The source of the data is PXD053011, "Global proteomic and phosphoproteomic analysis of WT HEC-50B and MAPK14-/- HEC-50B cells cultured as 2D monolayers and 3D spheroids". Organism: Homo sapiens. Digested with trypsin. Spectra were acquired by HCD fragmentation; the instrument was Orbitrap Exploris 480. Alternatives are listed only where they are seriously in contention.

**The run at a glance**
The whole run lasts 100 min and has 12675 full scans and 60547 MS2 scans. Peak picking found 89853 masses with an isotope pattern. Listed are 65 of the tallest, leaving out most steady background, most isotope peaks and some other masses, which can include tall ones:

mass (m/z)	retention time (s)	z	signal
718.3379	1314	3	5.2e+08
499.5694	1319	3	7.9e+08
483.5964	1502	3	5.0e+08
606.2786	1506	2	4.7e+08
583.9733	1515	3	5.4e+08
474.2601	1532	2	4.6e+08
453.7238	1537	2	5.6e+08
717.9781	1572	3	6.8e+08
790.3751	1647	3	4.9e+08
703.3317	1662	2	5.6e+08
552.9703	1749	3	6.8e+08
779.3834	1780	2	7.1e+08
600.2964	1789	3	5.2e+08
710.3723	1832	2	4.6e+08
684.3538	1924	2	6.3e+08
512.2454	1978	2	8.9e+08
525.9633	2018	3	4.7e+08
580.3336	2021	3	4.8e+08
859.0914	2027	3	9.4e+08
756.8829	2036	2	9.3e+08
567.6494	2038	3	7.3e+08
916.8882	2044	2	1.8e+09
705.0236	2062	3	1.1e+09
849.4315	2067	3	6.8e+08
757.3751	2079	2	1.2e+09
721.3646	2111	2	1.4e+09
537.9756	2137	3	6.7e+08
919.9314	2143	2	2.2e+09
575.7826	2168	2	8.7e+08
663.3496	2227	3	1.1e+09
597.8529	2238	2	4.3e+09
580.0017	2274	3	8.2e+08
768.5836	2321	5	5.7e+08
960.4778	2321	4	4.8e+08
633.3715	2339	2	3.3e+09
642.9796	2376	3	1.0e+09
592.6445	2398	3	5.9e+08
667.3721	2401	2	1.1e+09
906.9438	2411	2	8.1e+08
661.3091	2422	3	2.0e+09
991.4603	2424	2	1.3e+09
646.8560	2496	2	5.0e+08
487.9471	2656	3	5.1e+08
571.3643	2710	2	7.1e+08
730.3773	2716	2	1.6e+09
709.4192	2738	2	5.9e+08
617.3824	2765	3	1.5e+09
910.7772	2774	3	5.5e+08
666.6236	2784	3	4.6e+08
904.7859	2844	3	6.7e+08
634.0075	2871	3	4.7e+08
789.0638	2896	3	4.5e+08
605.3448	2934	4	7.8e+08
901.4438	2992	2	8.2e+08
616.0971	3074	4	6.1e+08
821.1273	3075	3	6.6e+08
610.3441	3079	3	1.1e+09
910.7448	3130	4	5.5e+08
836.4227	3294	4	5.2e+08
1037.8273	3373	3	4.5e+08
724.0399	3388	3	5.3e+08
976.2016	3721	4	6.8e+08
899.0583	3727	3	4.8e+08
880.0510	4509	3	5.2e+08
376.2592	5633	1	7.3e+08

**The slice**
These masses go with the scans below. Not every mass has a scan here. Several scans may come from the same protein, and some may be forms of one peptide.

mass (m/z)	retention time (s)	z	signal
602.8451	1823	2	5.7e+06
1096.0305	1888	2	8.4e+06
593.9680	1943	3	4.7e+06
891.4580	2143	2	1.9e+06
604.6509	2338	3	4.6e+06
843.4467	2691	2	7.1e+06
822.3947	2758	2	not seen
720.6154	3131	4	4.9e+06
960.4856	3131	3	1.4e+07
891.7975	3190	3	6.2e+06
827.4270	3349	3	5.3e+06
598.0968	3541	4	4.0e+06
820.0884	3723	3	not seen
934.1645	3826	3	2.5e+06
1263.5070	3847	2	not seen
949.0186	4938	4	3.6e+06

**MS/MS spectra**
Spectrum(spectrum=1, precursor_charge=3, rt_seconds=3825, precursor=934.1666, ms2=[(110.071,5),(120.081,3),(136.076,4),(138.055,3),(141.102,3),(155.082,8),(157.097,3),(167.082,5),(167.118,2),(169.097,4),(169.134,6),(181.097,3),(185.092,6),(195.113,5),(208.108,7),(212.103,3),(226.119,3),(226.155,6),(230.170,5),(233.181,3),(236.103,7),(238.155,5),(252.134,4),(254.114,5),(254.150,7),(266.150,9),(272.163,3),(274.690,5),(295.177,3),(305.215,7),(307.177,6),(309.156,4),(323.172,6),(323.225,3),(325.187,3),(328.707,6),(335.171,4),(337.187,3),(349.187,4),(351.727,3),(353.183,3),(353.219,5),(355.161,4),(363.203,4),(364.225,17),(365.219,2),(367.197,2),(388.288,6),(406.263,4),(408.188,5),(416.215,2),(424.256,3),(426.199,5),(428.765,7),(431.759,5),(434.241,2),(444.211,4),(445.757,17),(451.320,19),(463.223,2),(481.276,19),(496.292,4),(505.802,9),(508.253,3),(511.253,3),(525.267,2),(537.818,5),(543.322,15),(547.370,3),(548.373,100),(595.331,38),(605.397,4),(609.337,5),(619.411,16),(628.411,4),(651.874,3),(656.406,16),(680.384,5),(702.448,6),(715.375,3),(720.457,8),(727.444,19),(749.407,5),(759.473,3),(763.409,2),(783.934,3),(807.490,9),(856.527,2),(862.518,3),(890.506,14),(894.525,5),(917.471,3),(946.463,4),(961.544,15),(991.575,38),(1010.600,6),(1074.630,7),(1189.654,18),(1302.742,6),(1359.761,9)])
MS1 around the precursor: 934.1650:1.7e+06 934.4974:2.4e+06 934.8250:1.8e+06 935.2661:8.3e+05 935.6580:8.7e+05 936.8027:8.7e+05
Putative peptide: [TMTpro]-THLAYALDLGSS[Phospho]PVPSSTAPK[TMTpro] (confidence 80%) or [TMTpro]-THLAYALDLGS[Phospho]SPVPSSTAPK[TMTpro] (confidence 15%)
Localization is not certain.
What each peak is for the leading candidate:
mz,ion
451.320,y1
548.373,y2
274.690,y2++
619.411,y3
720.457,y4
807.490,y5
894.525,y6
991.575,y7
496.292,y7++
406.263,b1
543.322,b2
272.163,b2++
656.406,b3
328.707,b3++
727.444,b4
364.225,b4++
890.506,b5
445.757,b5++
961.544,b6
481.276,b6++
1074.630,b7
537.818,b7++
1189.654,b8
595.331,b8++
1302.742,b9
651.874,b9++
1359.761,b10
680.384,b10++
702.448,y4-H2O
351.727,y4-H2O++
628.411,a3
141.102,int AP-CO
157.097,int PS-CO
167.082,int PS-H2O
169.097,int AP
185.092,int PS
444.211,int PSSTA
463.223,int YALD
110.071,immonium H
136.076,immonium Y
305.215,cleaved tag

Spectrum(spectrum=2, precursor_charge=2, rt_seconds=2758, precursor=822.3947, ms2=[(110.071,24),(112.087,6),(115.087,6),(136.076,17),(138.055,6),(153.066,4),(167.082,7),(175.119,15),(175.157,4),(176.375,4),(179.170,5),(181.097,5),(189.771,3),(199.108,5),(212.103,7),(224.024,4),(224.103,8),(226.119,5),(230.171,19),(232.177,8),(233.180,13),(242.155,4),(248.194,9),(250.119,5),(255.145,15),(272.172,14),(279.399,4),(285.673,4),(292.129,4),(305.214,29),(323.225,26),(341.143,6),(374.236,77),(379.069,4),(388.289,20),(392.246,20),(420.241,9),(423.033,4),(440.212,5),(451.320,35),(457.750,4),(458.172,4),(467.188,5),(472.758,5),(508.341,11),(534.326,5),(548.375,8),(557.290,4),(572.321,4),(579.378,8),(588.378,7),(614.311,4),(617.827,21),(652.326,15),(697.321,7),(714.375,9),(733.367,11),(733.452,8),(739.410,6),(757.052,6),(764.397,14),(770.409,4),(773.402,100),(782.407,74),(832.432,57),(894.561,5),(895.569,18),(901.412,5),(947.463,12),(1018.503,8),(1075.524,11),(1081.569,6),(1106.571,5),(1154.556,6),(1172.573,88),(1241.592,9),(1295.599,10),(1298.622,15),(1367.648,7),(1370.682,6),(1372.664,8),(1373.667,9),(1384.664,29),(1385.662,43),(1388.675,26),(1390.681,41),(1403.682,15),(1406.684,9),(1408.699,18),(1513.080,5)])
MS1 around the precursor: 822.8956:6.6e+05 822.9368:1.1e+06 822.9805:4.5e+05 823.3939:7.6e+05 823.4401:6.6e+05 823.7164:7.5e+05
Putative peptide: [TMTpro]-S[Phospho]PGADVTC[Carbamidomethyl]SLPR (confidence 99%)
What each peak is:
mz,ion
175.119,y1
272.172,y2
733.367,y6
832.432,y7
947.463,y8
1018.503,y9
1075.524,y10
1172.573,y11
697.321,b4
255.145,y2-NH3
614.311,y5-H2O
1154.556,y11-H2O
714.375,b5-H3PO4
773.402,p-H3PO4++
226.119,int PGA
341.143,int PGAD
440.212,int PGADV
112.087,immonium R-NH3
305.214,cleaved tag

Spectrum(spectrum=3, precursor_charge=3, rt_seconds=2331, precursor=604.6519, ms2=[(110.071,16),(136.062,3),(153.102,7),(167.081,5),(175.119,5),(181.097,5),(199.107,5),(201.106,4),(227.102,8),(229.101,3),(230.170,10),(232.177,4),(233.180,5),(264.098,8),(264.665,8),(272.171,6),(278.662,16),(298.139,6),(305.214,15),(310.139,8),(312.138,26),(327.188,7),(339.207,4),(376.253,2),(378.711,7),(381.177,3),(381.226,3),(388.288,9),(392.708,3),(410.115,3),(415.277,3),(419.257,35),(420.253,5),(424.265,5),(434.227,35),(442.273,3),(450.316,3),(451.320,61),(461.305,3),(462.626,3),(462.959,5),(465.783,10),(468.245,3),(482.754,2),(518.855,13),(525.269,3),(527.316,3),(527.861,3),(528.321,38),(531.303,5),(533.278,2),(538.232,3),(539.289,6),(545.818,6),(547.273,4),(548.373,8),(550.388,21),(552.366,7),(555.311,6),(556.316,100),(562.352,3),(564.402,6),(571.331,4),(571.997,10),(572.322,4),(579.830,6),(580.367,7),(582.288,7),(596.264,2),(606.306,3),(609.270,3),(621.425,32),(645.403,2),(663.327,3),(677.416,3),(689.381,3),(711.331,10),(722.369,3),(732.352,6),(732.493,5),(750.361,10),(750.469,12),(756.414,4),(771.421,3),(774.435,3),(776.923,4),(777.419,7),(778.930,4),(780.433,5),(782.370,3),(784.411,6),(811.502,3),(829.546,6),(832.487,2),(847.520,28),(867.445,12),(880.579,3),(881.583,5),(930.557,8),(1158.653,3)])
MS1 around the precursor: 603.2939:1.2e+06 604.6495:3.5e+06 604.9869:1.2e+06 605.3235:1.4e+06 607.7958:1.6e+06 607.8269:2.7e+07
Putative peptide: [TMTpro]-NHPMT[Phospho]PEAVK[TMTpro] (confidence 99%)
What each peak is:
mz,ion
451.320,y1
550.388,y2
621.425,y3
750.469,y4
847.520,y5
424.265,y5++
419.257,b1
556.316,b2
278.662,b2++
327.188,b3++
784.411,b4
392.708,b4++
596.264,b7++
930.557,y6-H3PO4
465.783,y6-H3PO4++
531.303,y7-H3PO4++
1158.653,y8-H3PO4
579.830,y8-H3PO4++
539.289,b2-NH3
867.445,b5-H3PO4
434.227,b5-H3PO4++
482.754,b6-H3PO4++
547.273,b7-H3PO4++
528.321,a2
756.414,a4
571.997,p-H3PO4+++
199.107,int PE-CO
201.106,int PM-CO
227.102,int PE
229.101,int PM
298.139,int PEA
410.115,int PMT[Phospho]
110.071,immonium H
305.214,cleaved tag

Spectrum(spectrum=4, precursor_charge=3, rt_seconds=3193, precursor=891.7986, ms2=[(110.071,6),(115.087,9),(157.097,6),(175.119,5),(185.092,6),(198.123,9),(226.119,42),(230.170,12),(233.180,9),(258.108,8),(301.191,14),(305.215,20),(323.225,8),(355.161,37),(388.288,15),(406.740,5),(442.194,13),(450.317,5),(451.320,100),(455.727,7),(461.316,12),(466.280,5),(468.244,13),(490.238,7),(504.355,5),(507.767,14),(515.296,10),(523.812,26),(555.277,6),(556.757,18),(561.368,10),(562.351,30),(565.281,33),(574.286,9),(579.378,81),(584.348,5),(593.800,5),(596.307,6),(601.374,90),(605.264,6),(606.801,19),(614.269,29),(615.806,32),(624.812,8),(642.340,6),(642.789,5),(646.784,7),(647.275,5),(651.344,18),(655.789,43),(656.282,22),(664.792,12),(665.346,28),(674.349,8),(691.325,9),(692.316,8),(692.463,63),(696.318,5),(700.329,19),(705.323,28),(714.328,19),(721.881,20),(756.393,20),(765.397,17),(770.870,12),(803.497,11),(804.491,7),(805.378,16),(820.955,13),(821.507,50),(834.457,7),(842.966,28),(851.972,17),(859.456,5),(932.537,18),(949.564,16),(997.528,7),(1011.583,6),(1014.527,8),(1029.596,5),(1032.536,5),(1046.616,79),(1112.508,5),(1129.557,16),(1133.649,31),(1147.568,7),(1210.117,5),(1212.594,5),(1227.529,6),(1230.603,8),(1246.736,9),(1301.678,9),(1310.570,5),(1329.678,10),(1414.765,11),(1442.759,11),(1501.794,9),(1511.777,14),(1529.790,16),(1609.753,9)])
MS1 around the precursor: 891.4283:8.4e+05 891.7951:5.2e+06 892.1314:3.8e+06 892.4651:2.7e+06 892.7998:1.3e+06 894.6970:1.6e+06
Putative peptide: [TMTpro]-RAS[Phospho]PNSDDTVLSPQELQK[TMTpro] (confidence 99%)
What each peak is:
mz,ion
451.320,y1
579.378,y2
692.463,y3
821.507,y4
949.564,y5
1046.616,y6
523.812,y6++
1133.649,y7
1246.736,y8
461.316,b1
455.727,b5++
1112.508,b7
556.757,b7++
1227.529,b8
614.269,b8++
664.792,b9++
714.328,b10++
770.870,b11++
561.368,y2-H2O
562.351,y2-NH3
803.497,y4-H2O
932.537,y5-NH3
466.280,y5-H2O++
1029.596,y6-NH3
515.296,y6-NH3++
601.374,b3-H3PO4
301.191,b3-H3PO4++
406.740,b5-H3PO4++
490.238,b6-H2O++
1014.527,b7-H3PO4
507.767,b7-H3PO4++
1129.557,b8-H3PO4
565.281,b8-H3PO4++
605.264,b8-H2O++
1230.603,b9-H3PO4
1310.570,b9-H2O
615.806,b9-H3PO4++
655.789,b9-H2O++
656.282,b9-NH3++
1329.678,b10-H3PO4
665.346,b10-H3PO4++
705.323,b10-H2O++
1442.759,b11-H3PO4
721.881,b11-H3PO4++
1529.790,b12-H3PO4
1609.753,b12-H2O
765.397,b12-H3PO4++
805.378,b12-H2O++
504.355,a2
157.097,int SP-CO
185.092,int SP
198.123,int PQ-CO
226.119,int PQ
258.108,int QE
355.161,int PQE
442.194,int SPQE
468.244,int PQEL
596.307,int PQELQ
305.215,cleaved tag

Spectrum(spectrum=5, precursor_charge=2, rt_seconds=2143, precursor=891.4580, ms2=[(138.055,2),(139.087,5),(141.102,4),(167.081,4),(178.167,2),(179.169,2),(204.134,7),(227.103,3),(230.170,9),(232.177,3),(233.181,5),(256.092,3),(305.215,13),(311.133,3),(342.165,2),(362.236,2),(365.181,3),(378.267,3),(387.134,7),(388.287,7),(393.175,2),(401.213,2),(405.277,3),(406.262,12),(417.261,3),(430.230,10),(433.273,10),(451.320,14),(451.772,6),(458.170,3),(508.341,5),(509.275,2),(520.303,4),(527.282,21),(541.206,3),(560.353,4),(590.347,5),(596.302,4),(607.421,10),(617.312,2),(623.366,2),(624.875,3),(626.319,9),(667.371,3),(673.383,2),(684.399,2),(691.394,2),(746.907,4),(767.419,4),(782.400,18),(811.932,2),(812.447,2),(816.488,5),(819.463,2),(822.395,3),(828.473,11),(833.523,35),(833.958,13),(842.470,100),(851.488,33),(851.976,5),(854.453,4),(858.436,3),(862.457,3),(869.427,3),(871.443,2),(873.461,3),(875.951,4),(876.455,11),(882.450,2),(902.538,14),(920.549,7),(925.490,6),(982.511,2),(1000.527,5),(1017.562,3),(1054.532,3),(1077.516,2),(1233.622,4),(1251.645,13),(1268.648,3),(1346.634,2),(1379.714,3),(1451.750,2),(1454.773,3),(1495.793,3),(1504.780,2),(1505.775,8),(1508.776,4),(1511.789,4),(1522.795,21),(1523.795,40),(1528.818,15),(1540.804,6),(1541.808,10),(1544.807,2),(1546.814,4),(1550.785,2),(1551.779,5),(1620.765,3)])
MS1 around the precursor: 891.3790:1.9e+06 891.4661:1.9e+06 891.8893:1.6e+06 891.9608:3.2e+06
Putative peptide: [TMTpro]-QSFDS[Phospho]PERK[TMTpro] (confidence 99%)
What each peak is:
mz,ion
451.320,y1
607.421,y2
833.523,y4
417.261,y4++
433.273,b1
520.303,b2
667.371,b3
782.400,b4
816.488,y4-NH3
902.538,y5-H3PO4
982.511,y5-H2O
451.772,y5-H3PO4++
1017.562,y6-H3PO4
1077.516,b7-H3PO4
1233.622,b8-H3PO4
617.312,b8-H3PO4++
405.277,a1
842.470,p-H3PO4++
882.450,p-H2O++
305.215,cleaved tag

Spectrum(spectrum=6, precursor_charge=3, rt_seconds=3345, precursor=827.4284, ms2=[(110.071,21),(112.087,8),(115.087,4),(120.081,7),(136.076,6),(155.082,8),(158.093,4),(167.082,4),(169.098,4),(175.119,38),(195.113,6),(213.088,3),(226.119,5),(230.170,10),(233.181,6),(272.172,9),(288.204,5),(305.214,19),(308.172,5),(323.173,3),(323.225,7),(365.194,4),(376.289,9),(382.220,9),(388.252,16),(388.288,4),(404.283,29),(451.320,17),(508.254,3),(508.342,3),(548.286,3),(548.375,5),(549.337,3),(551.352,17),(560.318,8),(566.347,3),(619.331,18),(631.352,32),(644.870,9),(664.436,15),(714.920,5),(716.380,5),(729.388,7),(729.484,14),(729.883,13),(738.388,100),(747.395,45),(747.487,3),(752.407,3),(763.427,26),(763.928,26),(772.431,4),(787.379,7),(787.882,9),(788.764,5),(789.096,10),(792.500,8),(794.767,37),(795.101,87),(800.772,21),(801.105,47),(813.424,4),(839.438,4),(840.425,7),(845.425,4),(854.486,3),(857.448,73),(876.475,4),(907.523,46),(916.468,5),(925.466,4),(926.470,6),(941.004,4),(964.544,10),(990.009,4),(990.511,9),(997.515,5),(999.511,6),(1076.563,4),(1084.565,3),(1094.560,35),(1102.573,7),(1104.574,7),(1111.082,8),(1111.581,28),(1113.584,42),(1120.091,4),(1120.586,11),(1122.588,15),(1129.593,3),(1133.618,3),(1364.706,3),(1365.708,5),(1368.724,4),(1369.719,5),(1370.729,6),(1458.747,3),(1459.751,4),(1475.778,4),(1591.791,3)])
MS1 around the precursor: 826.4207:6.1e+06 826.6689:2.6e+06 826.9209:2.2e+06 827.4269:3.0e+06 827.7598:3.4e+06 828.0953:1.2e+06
Putative peptide: [TMTpro]-VFLQDGPARPAS[Phospho]PEAGNTLR (confidence 99%)
What each peak is:
mz,ion
175.119,y1
288.204,y2
560.318,y5
631.352,y6
857.448,y8
787.379,y15++
404.283,b1
551.352,b2
664.436,b3
792.500,b4
907.523,b5
964.544,b6
644.870,b9++
925.466,b14++
158.093,y1-NH3
839.438,y8-H2O
840.425,y8-NH3
926.470,y9-H3PO4
997.515,y10-H3PO4
1094.560,y11-H3PO4
1475.778,y15-H3PO4
738.388,y15-H3PO4++
990.009,y19-H3PO4++
763.427,b12-H3PO4++
876.475,b14-H3PO4++
376.289,a1
794.767,p-H3PO4+++
155.082,int GP
169.098,int PA
226.119,int GPA
382.220,int GPAR
112.087,immonium R-NH3
120.081,immonium F
305.214,cleaved tag
763.928,b12-H3PO4++ isotope
787.882,y15++ isotope
795.101,p-H3PO4+++ isotope

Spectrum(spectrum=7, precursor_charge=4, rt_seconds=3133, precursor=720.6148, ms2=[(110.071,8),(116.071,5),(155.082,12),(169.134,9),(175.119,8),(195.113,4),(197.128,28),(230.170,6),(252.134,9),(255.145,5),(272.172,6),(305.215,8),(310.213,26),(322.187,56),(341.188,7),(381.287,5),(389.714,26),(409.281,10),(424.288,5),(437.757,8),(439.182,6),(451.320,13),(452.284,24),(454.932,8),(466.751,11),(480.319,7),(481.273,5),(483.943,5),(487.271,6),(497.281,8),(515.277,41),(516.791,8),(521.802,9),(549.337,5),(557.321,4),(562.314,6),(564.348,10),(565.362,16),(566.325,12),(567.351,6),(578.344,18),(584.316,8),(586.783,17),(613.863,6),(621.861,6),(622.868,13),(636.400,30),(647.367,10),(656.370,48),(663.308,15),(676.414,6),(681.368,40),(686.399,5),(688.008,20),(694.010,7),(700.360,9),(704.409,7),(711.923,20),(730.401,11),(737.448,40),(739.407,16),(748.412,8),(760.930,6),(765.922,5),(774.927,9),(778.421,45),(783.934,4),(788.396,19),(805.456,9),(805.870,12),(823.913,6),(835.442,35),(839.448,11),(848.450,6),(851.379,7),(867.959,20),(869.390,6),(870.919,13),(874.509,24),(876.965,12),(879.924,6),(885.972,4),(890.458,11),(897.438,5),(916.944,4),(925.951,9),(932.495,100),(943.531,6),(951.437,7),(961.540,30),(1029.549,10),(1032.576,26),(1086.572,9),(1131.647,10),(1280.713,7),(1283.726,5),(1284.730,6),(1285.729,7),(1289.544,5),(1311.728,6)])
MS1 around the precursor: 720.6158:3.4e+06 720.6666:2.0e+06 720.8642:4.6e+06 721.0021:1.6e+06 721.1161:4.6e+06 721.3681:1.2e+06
Putative peptide: [TMTpro]-AADRLPNLSS[Phospho]PSAEGPPGPPSGPAPR (confidence 95%)
What each peak is:
mz,ion
175.119,y1
272.172,y2
497.281,y5
584.316,y6
681.368,y7
341.188,y7++
778.421,y8
389.714,y8++
835.442,y9
932.495,y10
466.751,y10++
1029.549,y11
515.277,y11++
1086.572,y12
562.314,b3
521.802,b7++
578.344,b8++
621.861,b9++
897.438,b14++
925.951,b15++
255.145,y2-NH3
1311.728,b10-H3PO4
656.370,b10-H3PO4++
748.412,b12-H3PO4++
788.396,b12-H2O++
783.934,b13-H3PO4++
823.913,b13-H2O++
848.450,b14-H3PO4++
876.965,b15-H3PO4++
916.944,b15-H2O++
252.134,int GPP
305.215,cleaved tag

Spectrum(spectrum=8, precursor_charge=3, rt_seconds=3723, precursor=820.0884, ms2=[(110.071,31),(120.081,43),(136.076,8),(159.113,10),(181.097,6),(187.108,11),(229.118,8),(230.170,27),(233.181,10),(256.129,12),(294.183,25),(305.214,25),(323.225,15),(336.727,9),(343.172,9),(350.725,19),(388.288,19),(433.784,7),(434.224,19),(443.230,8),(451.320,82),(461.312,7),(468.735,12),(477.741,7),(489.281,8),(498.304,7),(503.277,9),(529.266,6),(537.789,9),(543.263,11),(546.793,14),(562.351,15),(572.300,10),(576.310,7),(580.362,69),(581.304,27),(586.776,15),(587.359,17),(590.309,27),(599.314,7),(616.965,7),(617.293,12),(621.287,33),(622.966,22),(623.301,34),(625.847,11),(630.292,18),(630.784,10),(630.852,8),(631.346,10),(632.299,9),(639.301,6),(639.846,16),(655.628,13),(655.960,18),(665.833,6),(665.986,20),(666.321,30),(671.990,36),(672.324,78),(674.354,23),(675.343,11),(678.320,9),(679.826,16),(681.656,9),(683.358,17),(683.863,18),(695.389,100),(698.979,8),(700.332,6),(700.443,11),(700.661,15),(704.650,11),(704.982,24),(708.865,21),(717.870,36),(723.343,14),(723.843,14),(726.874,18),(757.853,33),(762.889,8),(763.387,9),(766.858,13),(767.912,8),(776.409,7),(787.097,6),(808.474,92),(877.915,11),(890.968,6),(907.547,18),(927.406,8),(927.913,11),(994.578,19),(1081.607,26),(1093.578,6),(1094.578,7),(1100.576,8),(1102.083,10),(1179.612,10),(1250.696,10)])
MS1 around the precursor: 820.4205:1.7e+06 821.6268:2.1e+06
Putative peptide: [TMTpro]-RGS[Phospho]ISSMSSVSSVLDEK[TMTpro] selected as M+1 (confidence 99%)
What each peak is:
mz,ion
451.320,y1
580.362,y2
695.389,y3
808.474,y4
907.547,y5
994.578,y6
1081.607,y7
666.321,y16+++
461.312,b1
343.172,b3++
443.230,b5++
639.301,b9++
562.351,y2-H2O
489.281,y6-NH3++
625.847,y9-NH3++
587.359,b3-H3PO4
294.183,b3-H3PO4++
700.443,b4-H3PO4
350.725,b4-H3PO4++
434.224,b5-H2O++
477.741,b6-H2O++
503.277,b7-H3PO4++
543.263,b7-H2O++
546.793,b8-H3PO4++
586.776,b8-H2O++
1179.612,b9-H3PO4
590.309,b9-H3PO4++
630.292,b9-H2O++
630.784,b9-NH3++
639.846,b10-H3PO4++
679.826,b10-H2O++
683.358,b11-H3PO4++
723.343,b11-H2O++
723.843,b11-NH3++
726.874,b12-H3PO4++
766.858,b12-H2O++
776.409,b13-H3PO4++
787.097,p-H3PO4+++
159.113,int SV-CO
187.108,int SV
229.118,int LD
305.214,cleaved tag
683.863,b11-H3PO4++ isotope

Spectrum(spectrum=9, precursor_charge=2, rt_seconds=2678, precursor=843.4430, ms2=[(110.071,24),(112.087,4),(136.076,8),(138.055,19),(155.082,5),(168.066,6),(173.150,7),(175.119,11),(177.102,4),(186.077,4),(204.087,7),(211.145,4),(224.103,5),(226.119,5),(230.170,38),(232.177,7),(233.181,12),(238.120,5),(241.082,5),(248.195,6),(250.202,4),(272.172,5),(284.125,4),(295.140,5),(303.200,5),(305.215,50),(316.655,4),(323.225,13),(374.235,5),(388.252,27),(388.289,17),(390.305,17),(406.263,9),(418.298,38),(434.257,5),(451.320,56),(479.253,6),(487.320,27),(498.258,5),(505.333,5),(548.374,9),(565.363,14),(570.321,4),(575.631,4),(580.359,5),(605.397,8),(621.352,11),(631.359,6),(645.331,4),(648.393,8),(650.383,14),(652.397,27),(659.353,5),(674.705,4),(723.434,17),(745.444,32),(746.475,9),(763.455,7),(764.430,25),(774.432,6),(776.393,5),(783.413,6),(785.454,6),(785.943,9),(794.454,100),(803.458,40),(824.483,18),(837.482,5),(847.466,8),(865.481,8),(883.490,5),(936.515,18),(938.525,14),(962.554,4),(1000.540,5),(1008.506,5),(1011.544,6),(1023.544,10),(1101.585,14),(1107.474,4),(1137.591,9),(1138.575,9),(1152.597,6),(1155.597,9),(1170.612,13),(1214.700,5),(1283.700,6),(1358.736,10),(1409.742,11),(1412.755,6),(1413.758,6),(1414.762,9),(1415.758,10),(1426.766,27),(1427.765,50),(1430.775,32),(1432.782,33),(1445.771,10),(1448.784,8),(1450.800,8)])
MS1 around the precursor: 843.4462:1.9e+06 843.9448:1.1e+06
Putative peptide: [TMTpro]-LS[Phospho]YNTASNK[TMTpro] (confidence 99%)
What each peak is:
mz,ion
451.320,y1
565.363,y2
652.397,y3
723.434,y4
824.483,y5
938.525,y6
1101.585,y7
418.298,b1
1170.612,y8-H3PO4
487.320,b2-H3PO4
650.383,b3-H3PO4
764.430,b4-H3PO4
865.481,b5-H3PO4
936.515,b6-H3PO4
1023.544,b7-H3PO4
1137.591,b8-H3PO4
390.305,a1
794.454,p-H3PO4++
136.076,immonium Y
305.215,cleaved tag

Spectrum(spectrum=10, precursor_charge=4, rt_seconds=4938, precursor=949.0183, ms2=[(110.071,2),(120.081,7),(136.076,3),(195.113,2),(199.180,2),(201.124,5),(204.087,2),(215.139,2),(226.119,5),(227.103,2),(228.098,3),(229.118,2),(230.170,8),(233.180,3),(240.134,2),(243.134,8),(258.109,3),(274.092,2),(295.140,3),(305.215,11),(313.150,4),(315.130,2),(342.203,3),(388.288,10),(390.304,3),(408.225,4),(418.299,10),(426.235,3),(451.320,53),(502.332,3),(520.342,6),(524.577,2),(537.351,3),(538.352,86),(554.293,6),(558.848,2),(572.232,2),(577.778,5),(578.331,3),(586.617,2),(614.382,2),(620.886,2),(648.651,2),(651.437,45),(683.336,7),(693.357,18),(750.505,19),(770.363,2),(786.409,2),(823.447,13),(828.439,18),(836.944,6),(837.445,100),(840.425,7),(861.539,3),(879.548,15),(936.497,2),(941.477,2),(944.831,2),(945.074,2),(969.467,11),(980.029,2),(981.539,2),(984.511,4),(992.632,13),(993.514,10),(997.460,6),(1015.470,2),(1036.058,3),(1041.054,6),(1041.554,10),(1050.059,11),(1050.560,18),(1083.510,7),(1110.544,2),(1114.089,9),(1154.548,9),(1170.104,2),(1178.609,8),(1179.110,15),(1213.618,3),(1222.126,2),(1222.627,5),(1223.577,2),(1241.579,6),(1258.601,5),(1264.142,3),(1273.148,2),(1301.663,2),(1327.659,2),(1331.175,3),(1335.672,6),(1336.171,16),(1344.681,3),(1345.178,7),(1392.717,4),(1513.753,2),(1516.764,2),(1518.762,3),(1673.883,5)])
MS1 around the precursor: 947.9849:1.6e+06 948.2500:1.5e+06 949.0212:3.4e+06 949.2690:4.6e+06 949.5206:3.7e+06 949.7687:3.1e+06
Putative peptide: [TMTpro]-IC[Carbamidomethyl]DFENASK[TMTpro]PQSIQESTGSIIEVLSK[TMTpro] (confidence 99%)
What each peak is:
mz,ion
451.320,y1
538.352,y2
651.437,y3
750.505,y4
879.548,y5
992.632,y6
418.299,b1
578.331,b2
693.357,b3
840.425,b4
969.467,b5
1083.510,b6
1154.548,b7
1241.579,b8
1673.883,b9
837.445,b9++
993.514,b12++
1050.059,b13++
1114.089,b14++
1178.609,b15++
1222.126,b16++
1344.681,b19++
520.342,y2-H2O
861.539,y5-H2O
1223.577,b8-H2O
828.439,b9-H2O++
984.511,b12-H2O++
1041.054,b13-H2O++
1041.554,b13-NH3++
1170.104,b15-NH3++
1213.618,b16-NH3++
1264.142,b17-NH3++
1335.672,b19-H2O++
1336.171,b19-NH3++
1392.717,b20-NH3++
390.304,a1
941.477,a5
201.124,int SI
215.139,int IE-CO
226.119,int PQ
229.118,int EV
243.134,int IE
258.109,int QE
295.140,int PQS-H2O
313.150,int PQS
315.130,int ENA
342.203,int IEV
426.235,int PQSI
554.293,int PQSIQ
683.336,int PQSIQE
120.081,immonium F
305.215,cleaved tag
1050.560,b13++ isotope
1179.110,b15++ isotope
1222.627,b16++ isotope
1345.178,b19++ isotope

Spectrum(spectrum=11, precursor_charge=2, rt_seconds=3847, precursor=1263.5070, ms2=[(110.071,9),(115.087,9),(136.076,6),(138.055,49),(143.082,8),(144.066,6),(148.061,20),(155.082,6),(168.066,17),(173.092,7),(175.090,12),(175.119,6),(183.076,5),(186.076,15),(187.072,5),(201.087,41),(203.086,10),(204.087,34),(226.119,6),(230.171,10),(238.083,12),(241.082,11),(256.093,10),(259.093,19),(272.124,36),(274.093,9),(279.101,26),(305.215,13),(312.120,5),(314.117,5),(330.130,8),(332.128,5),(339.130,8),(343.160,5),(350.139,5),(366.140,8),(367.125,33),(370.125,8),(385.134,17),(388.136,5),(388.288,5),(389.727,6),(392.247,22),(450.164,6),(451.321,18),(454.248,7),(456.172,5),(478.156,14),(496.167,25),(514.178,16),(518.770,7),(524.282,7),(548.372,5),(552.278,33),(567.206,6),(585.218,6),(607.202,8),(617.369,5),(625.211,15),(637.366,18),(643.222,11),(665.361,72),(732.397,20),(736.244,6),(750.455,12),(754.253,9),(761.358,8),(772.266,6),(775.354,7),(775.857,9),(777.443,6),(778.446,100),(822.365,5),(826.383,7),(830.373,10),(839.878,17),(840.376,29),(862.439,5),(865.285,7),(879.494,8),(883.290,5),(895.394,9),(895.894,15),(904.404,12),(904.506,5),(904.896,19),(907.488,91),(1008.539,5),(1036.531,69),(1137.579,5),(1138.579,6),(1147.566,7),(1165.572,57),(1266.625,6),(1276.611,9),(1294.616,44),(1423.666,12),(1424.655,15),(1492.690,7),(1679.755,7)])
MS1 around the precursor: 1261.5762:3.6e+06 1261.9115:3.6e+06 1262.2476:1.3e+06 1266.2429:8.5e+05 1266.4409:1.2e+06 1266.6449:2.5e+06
Putative peptide: [TMTpro]-SC[Carbamidomethyl]LLEEEEES[Phospho]GEEAAEAME (confidence 99%)
What each peak is:
mz,ion
148.061,y1
279.101,y2
350.139,y3
392.247,b1
552.278,b2
665.361,b3
778.446,b4
907.488,b5
1036.531,b6
1165.572,b7
1294.616,b8
1423.666,b9
332.128,y3-H2O
1147.566,b7-H2O
1276.611,b8-H2O
1492.690,b10-H3PO4
524.282,a2
637.366,a3
750.455,a4
879.494,a5
1008.539,a6
1137.579,a7
1266.625,a8
272.124,int EAA
312.120,int EEA-H2O
330.130,int EEA
343.160,int AAEA
370.125,int EEE-H2O
388.136,int EEE
305.215,cleaved tag
1138.579,a7 isotope

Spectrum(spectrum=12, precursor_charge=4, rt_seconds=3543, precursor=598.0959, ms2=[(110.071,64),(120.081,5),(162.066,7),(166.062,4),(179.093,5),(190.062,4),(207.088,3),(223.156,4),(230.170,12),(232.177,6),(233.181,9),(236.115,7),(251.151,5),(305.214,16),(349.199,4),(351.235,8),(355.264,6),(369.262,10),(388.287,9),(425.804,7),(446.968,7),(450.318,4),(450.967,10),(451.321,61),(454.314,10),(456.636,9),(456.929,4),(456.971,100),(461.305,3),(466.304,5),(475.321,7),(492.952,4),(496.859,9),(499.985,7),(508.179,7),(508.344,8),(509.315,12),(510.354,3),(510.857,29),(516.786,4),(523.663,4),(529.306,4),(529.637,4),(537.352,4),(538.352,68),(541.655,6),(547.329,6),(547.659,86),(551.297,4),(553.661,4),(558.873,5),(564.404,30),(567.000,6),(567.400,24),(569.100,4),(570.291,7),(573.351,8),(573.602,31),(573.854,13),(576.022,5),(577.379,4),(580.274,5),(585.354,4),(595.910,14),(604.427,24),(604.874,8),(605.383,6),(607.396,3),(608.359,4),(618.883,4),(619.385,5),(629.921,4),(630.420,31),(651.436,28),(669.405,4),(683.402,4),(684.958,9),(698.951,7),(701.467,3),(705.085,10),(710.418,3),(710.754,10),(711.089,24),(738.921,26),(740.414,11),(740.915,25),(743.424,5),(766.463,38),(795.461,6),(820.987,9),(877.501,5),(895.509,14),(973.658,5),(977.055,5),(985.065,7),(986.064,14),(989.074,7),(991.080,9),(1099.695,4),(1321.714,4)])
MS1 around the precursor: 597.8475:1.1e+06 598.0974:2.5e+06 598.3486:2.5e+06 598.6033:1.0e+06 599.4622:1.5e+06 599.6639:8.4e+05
Putative peptide: [TMTpro]-K[TMTpro]LGILGS[Phospho]HEDLSK[TMTpro] (confidence 99%)
What each peak is:
mz,ion
451.321,y1
538.352,y2
651.436,y3
766.463,y4
895.509,y5
516.786,y6++
369.262,b1++
425.804,b2++
454.314,b3++
510.857,b4++
567.400,b5++
595.910,b6++
877.501,y5-H2O
551.297,y7-H3PO4++
630.420,b7-H3PO4++
698.951,b8-H3PO4++
820.987,b10-H3PO4++
573.602,p-H3PO4++++
110.071,immonium H
305.214,cleaved tag
573.854,p-H3PO4++++ isotope

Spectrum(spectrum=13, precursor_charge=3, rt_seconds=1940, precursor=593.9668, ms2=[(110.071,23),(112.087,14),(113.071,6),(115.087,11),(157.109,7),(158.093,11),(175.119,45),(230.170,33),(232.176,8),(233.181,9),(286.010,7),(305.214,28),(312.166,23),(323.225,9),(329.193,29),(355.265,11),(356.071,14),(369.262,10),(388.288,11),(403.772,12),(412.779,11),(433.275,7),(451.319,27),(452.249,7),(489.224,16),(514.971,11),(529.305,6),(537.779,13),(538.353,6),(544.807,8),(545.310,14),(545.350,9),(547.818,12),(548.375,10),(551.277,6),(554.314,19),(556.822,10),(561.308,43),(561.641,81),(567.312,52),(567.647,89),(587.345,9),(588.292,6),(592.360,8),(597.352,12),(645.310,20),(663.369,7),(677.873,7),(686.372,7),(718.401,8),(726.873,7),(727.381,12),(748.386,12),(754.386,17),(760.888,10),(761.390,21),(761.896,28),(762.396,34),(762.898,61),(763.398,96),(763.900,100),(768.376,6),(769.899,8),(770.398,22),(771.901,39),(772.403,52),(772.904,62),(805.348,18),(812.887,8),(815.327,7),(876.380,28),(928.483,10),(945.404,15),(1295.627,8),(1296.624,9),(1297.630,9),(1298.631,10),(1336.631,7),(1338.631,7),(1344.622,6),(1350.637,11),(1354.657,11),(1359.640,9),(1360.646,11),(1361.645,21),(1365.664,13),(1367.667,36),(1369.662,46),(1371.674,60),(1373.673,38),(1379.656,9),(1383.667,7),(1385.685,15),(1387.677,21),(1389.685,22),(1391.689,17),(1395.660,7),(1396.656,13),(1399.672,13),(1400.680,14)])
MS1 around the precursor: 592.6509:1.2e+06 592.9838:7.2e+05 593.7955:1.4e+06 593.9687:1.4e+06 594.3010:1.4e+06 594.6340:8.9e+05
Putative peptide: [TMTpro]-K[TMTpro]S[Phospho]AC[Carbamidomethyl]GVC[Carbamidomethyl]PGR (confidence 99%)
What each peak is:
mz,ion
175.119,y1
329.193,y3
489.224,y4
588.292,y5
645.310,y6
805.348,y7
876.380,y8
369.262,b1++
157.109,y1-H2O
158.093,y1-NH3
312.166,y3-NH3
945.404,y9-H3PO4
403.772,b2-H3PO4++
547.818,b5-H3PO4++
597.352,b6-H3PO4++
561.308,p-H3PO4+++
112.087,immonium R-NH3
305.214,cleaved tag
561.641,p-H3PO4+++ isotope

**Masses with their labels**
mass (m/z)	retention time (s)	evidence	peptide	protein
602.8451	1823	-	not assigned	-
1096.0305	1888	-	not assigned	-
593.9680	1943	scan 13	[TMTpro]-K[TMTpro]S[Phospho]AC[Carbamidomethyl]GVC[Carbamidomethyl]PGR	RPL34
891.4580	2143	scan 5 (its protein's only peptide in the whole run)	[TMTpro]-QSFDS[Phospho]PERK[TMTpro]	RBM6 (rests on one peptide)
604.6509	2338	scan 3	[TMTpro]-NHPMT[Phospho]PEAVK[TMTpro]	HSD17B4
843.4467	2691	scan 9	[TMTpro]-LS[Phospho]YNTASNK[TMTpro]	RPL34
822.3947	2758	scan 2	[TMTpro]-S[Phospho]PGADVTC[Carbamidomethyl]SLPR	ATG2B
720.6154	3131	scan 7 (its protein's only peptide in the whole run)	[TMTpro]-AADRLPNLSS[Phospho]PSAEGPPGPPSGPAPR	TOM1 (rests on one peptide)
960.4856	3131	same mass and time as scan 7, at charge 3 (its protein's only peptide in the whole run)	[TMTpro]-AADRLPNLSS[Phospho]PSAEGPPGPPSGPAPR	TOM1 (rests on one peptide)
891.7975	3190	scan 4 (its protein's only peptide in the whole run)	[TMTpro]-RAS[Phospho]PNSDDTVLSPQELQK[TMTpro]	ARMCX3 (rests on one peptide)
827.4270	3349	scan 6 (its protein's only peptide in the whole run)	[TMTpro]-VFLQDGPARPAS[Phospho]PEAGNTLR	ANAPC2 (rests on one peptide)
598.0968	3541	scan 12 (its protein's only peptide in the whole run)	[TMTpro]-K[TMTpro]LGILGS[Phospho]HEDLSK[TMTpro]	TRPC6 (rests on one peptide)
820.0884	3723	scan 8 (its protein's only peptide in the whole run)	[TMTpro]-RGS[Phospho]ISSMSSVSSVLDEK[TMTpro] selected as M+1	RBSN (rests on one peptide)
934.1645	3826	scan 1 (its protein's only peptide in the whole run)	[TMTpro]-THLAYALDLGSS[Phospho]PVPSSTAPK[TMTpro] (site uncertain)	RBSN (rests on one peptide)
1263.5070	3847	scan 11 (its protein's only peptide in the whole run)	[TMTpro]-SC[Carbamidomethyl]LLEEEEES[Phospho]GEEAAEAME	POP5 (rests on one peptide)
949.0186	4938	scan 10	[TMTpro]-IC[Carbamidomethyl]DFENASK[TMTpro]PQSIQESTGSIIEVLSK[TMTpro]	HSD17B4

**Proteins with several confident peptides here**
- Scans 1 and 8: 2 peptides of Rabenosyn-5 (RBSN, Q9H1K0). These scans cover residues 228-244 and 567-587 of its 784 residues.
- Scans 3 and 10: 2 peptides of Peroxisomal multifunctional enzyme type 2 (HSD17B4, P51659). These scans cover residues 261-270 and 276-301 of its 736 residues.
- Scans 9 and 13: 2 peptides of Large ribosomal subunit protein eL34 (RPL34, P49207). These scans cover residues 11-19 and 43-52 of its 117 residues.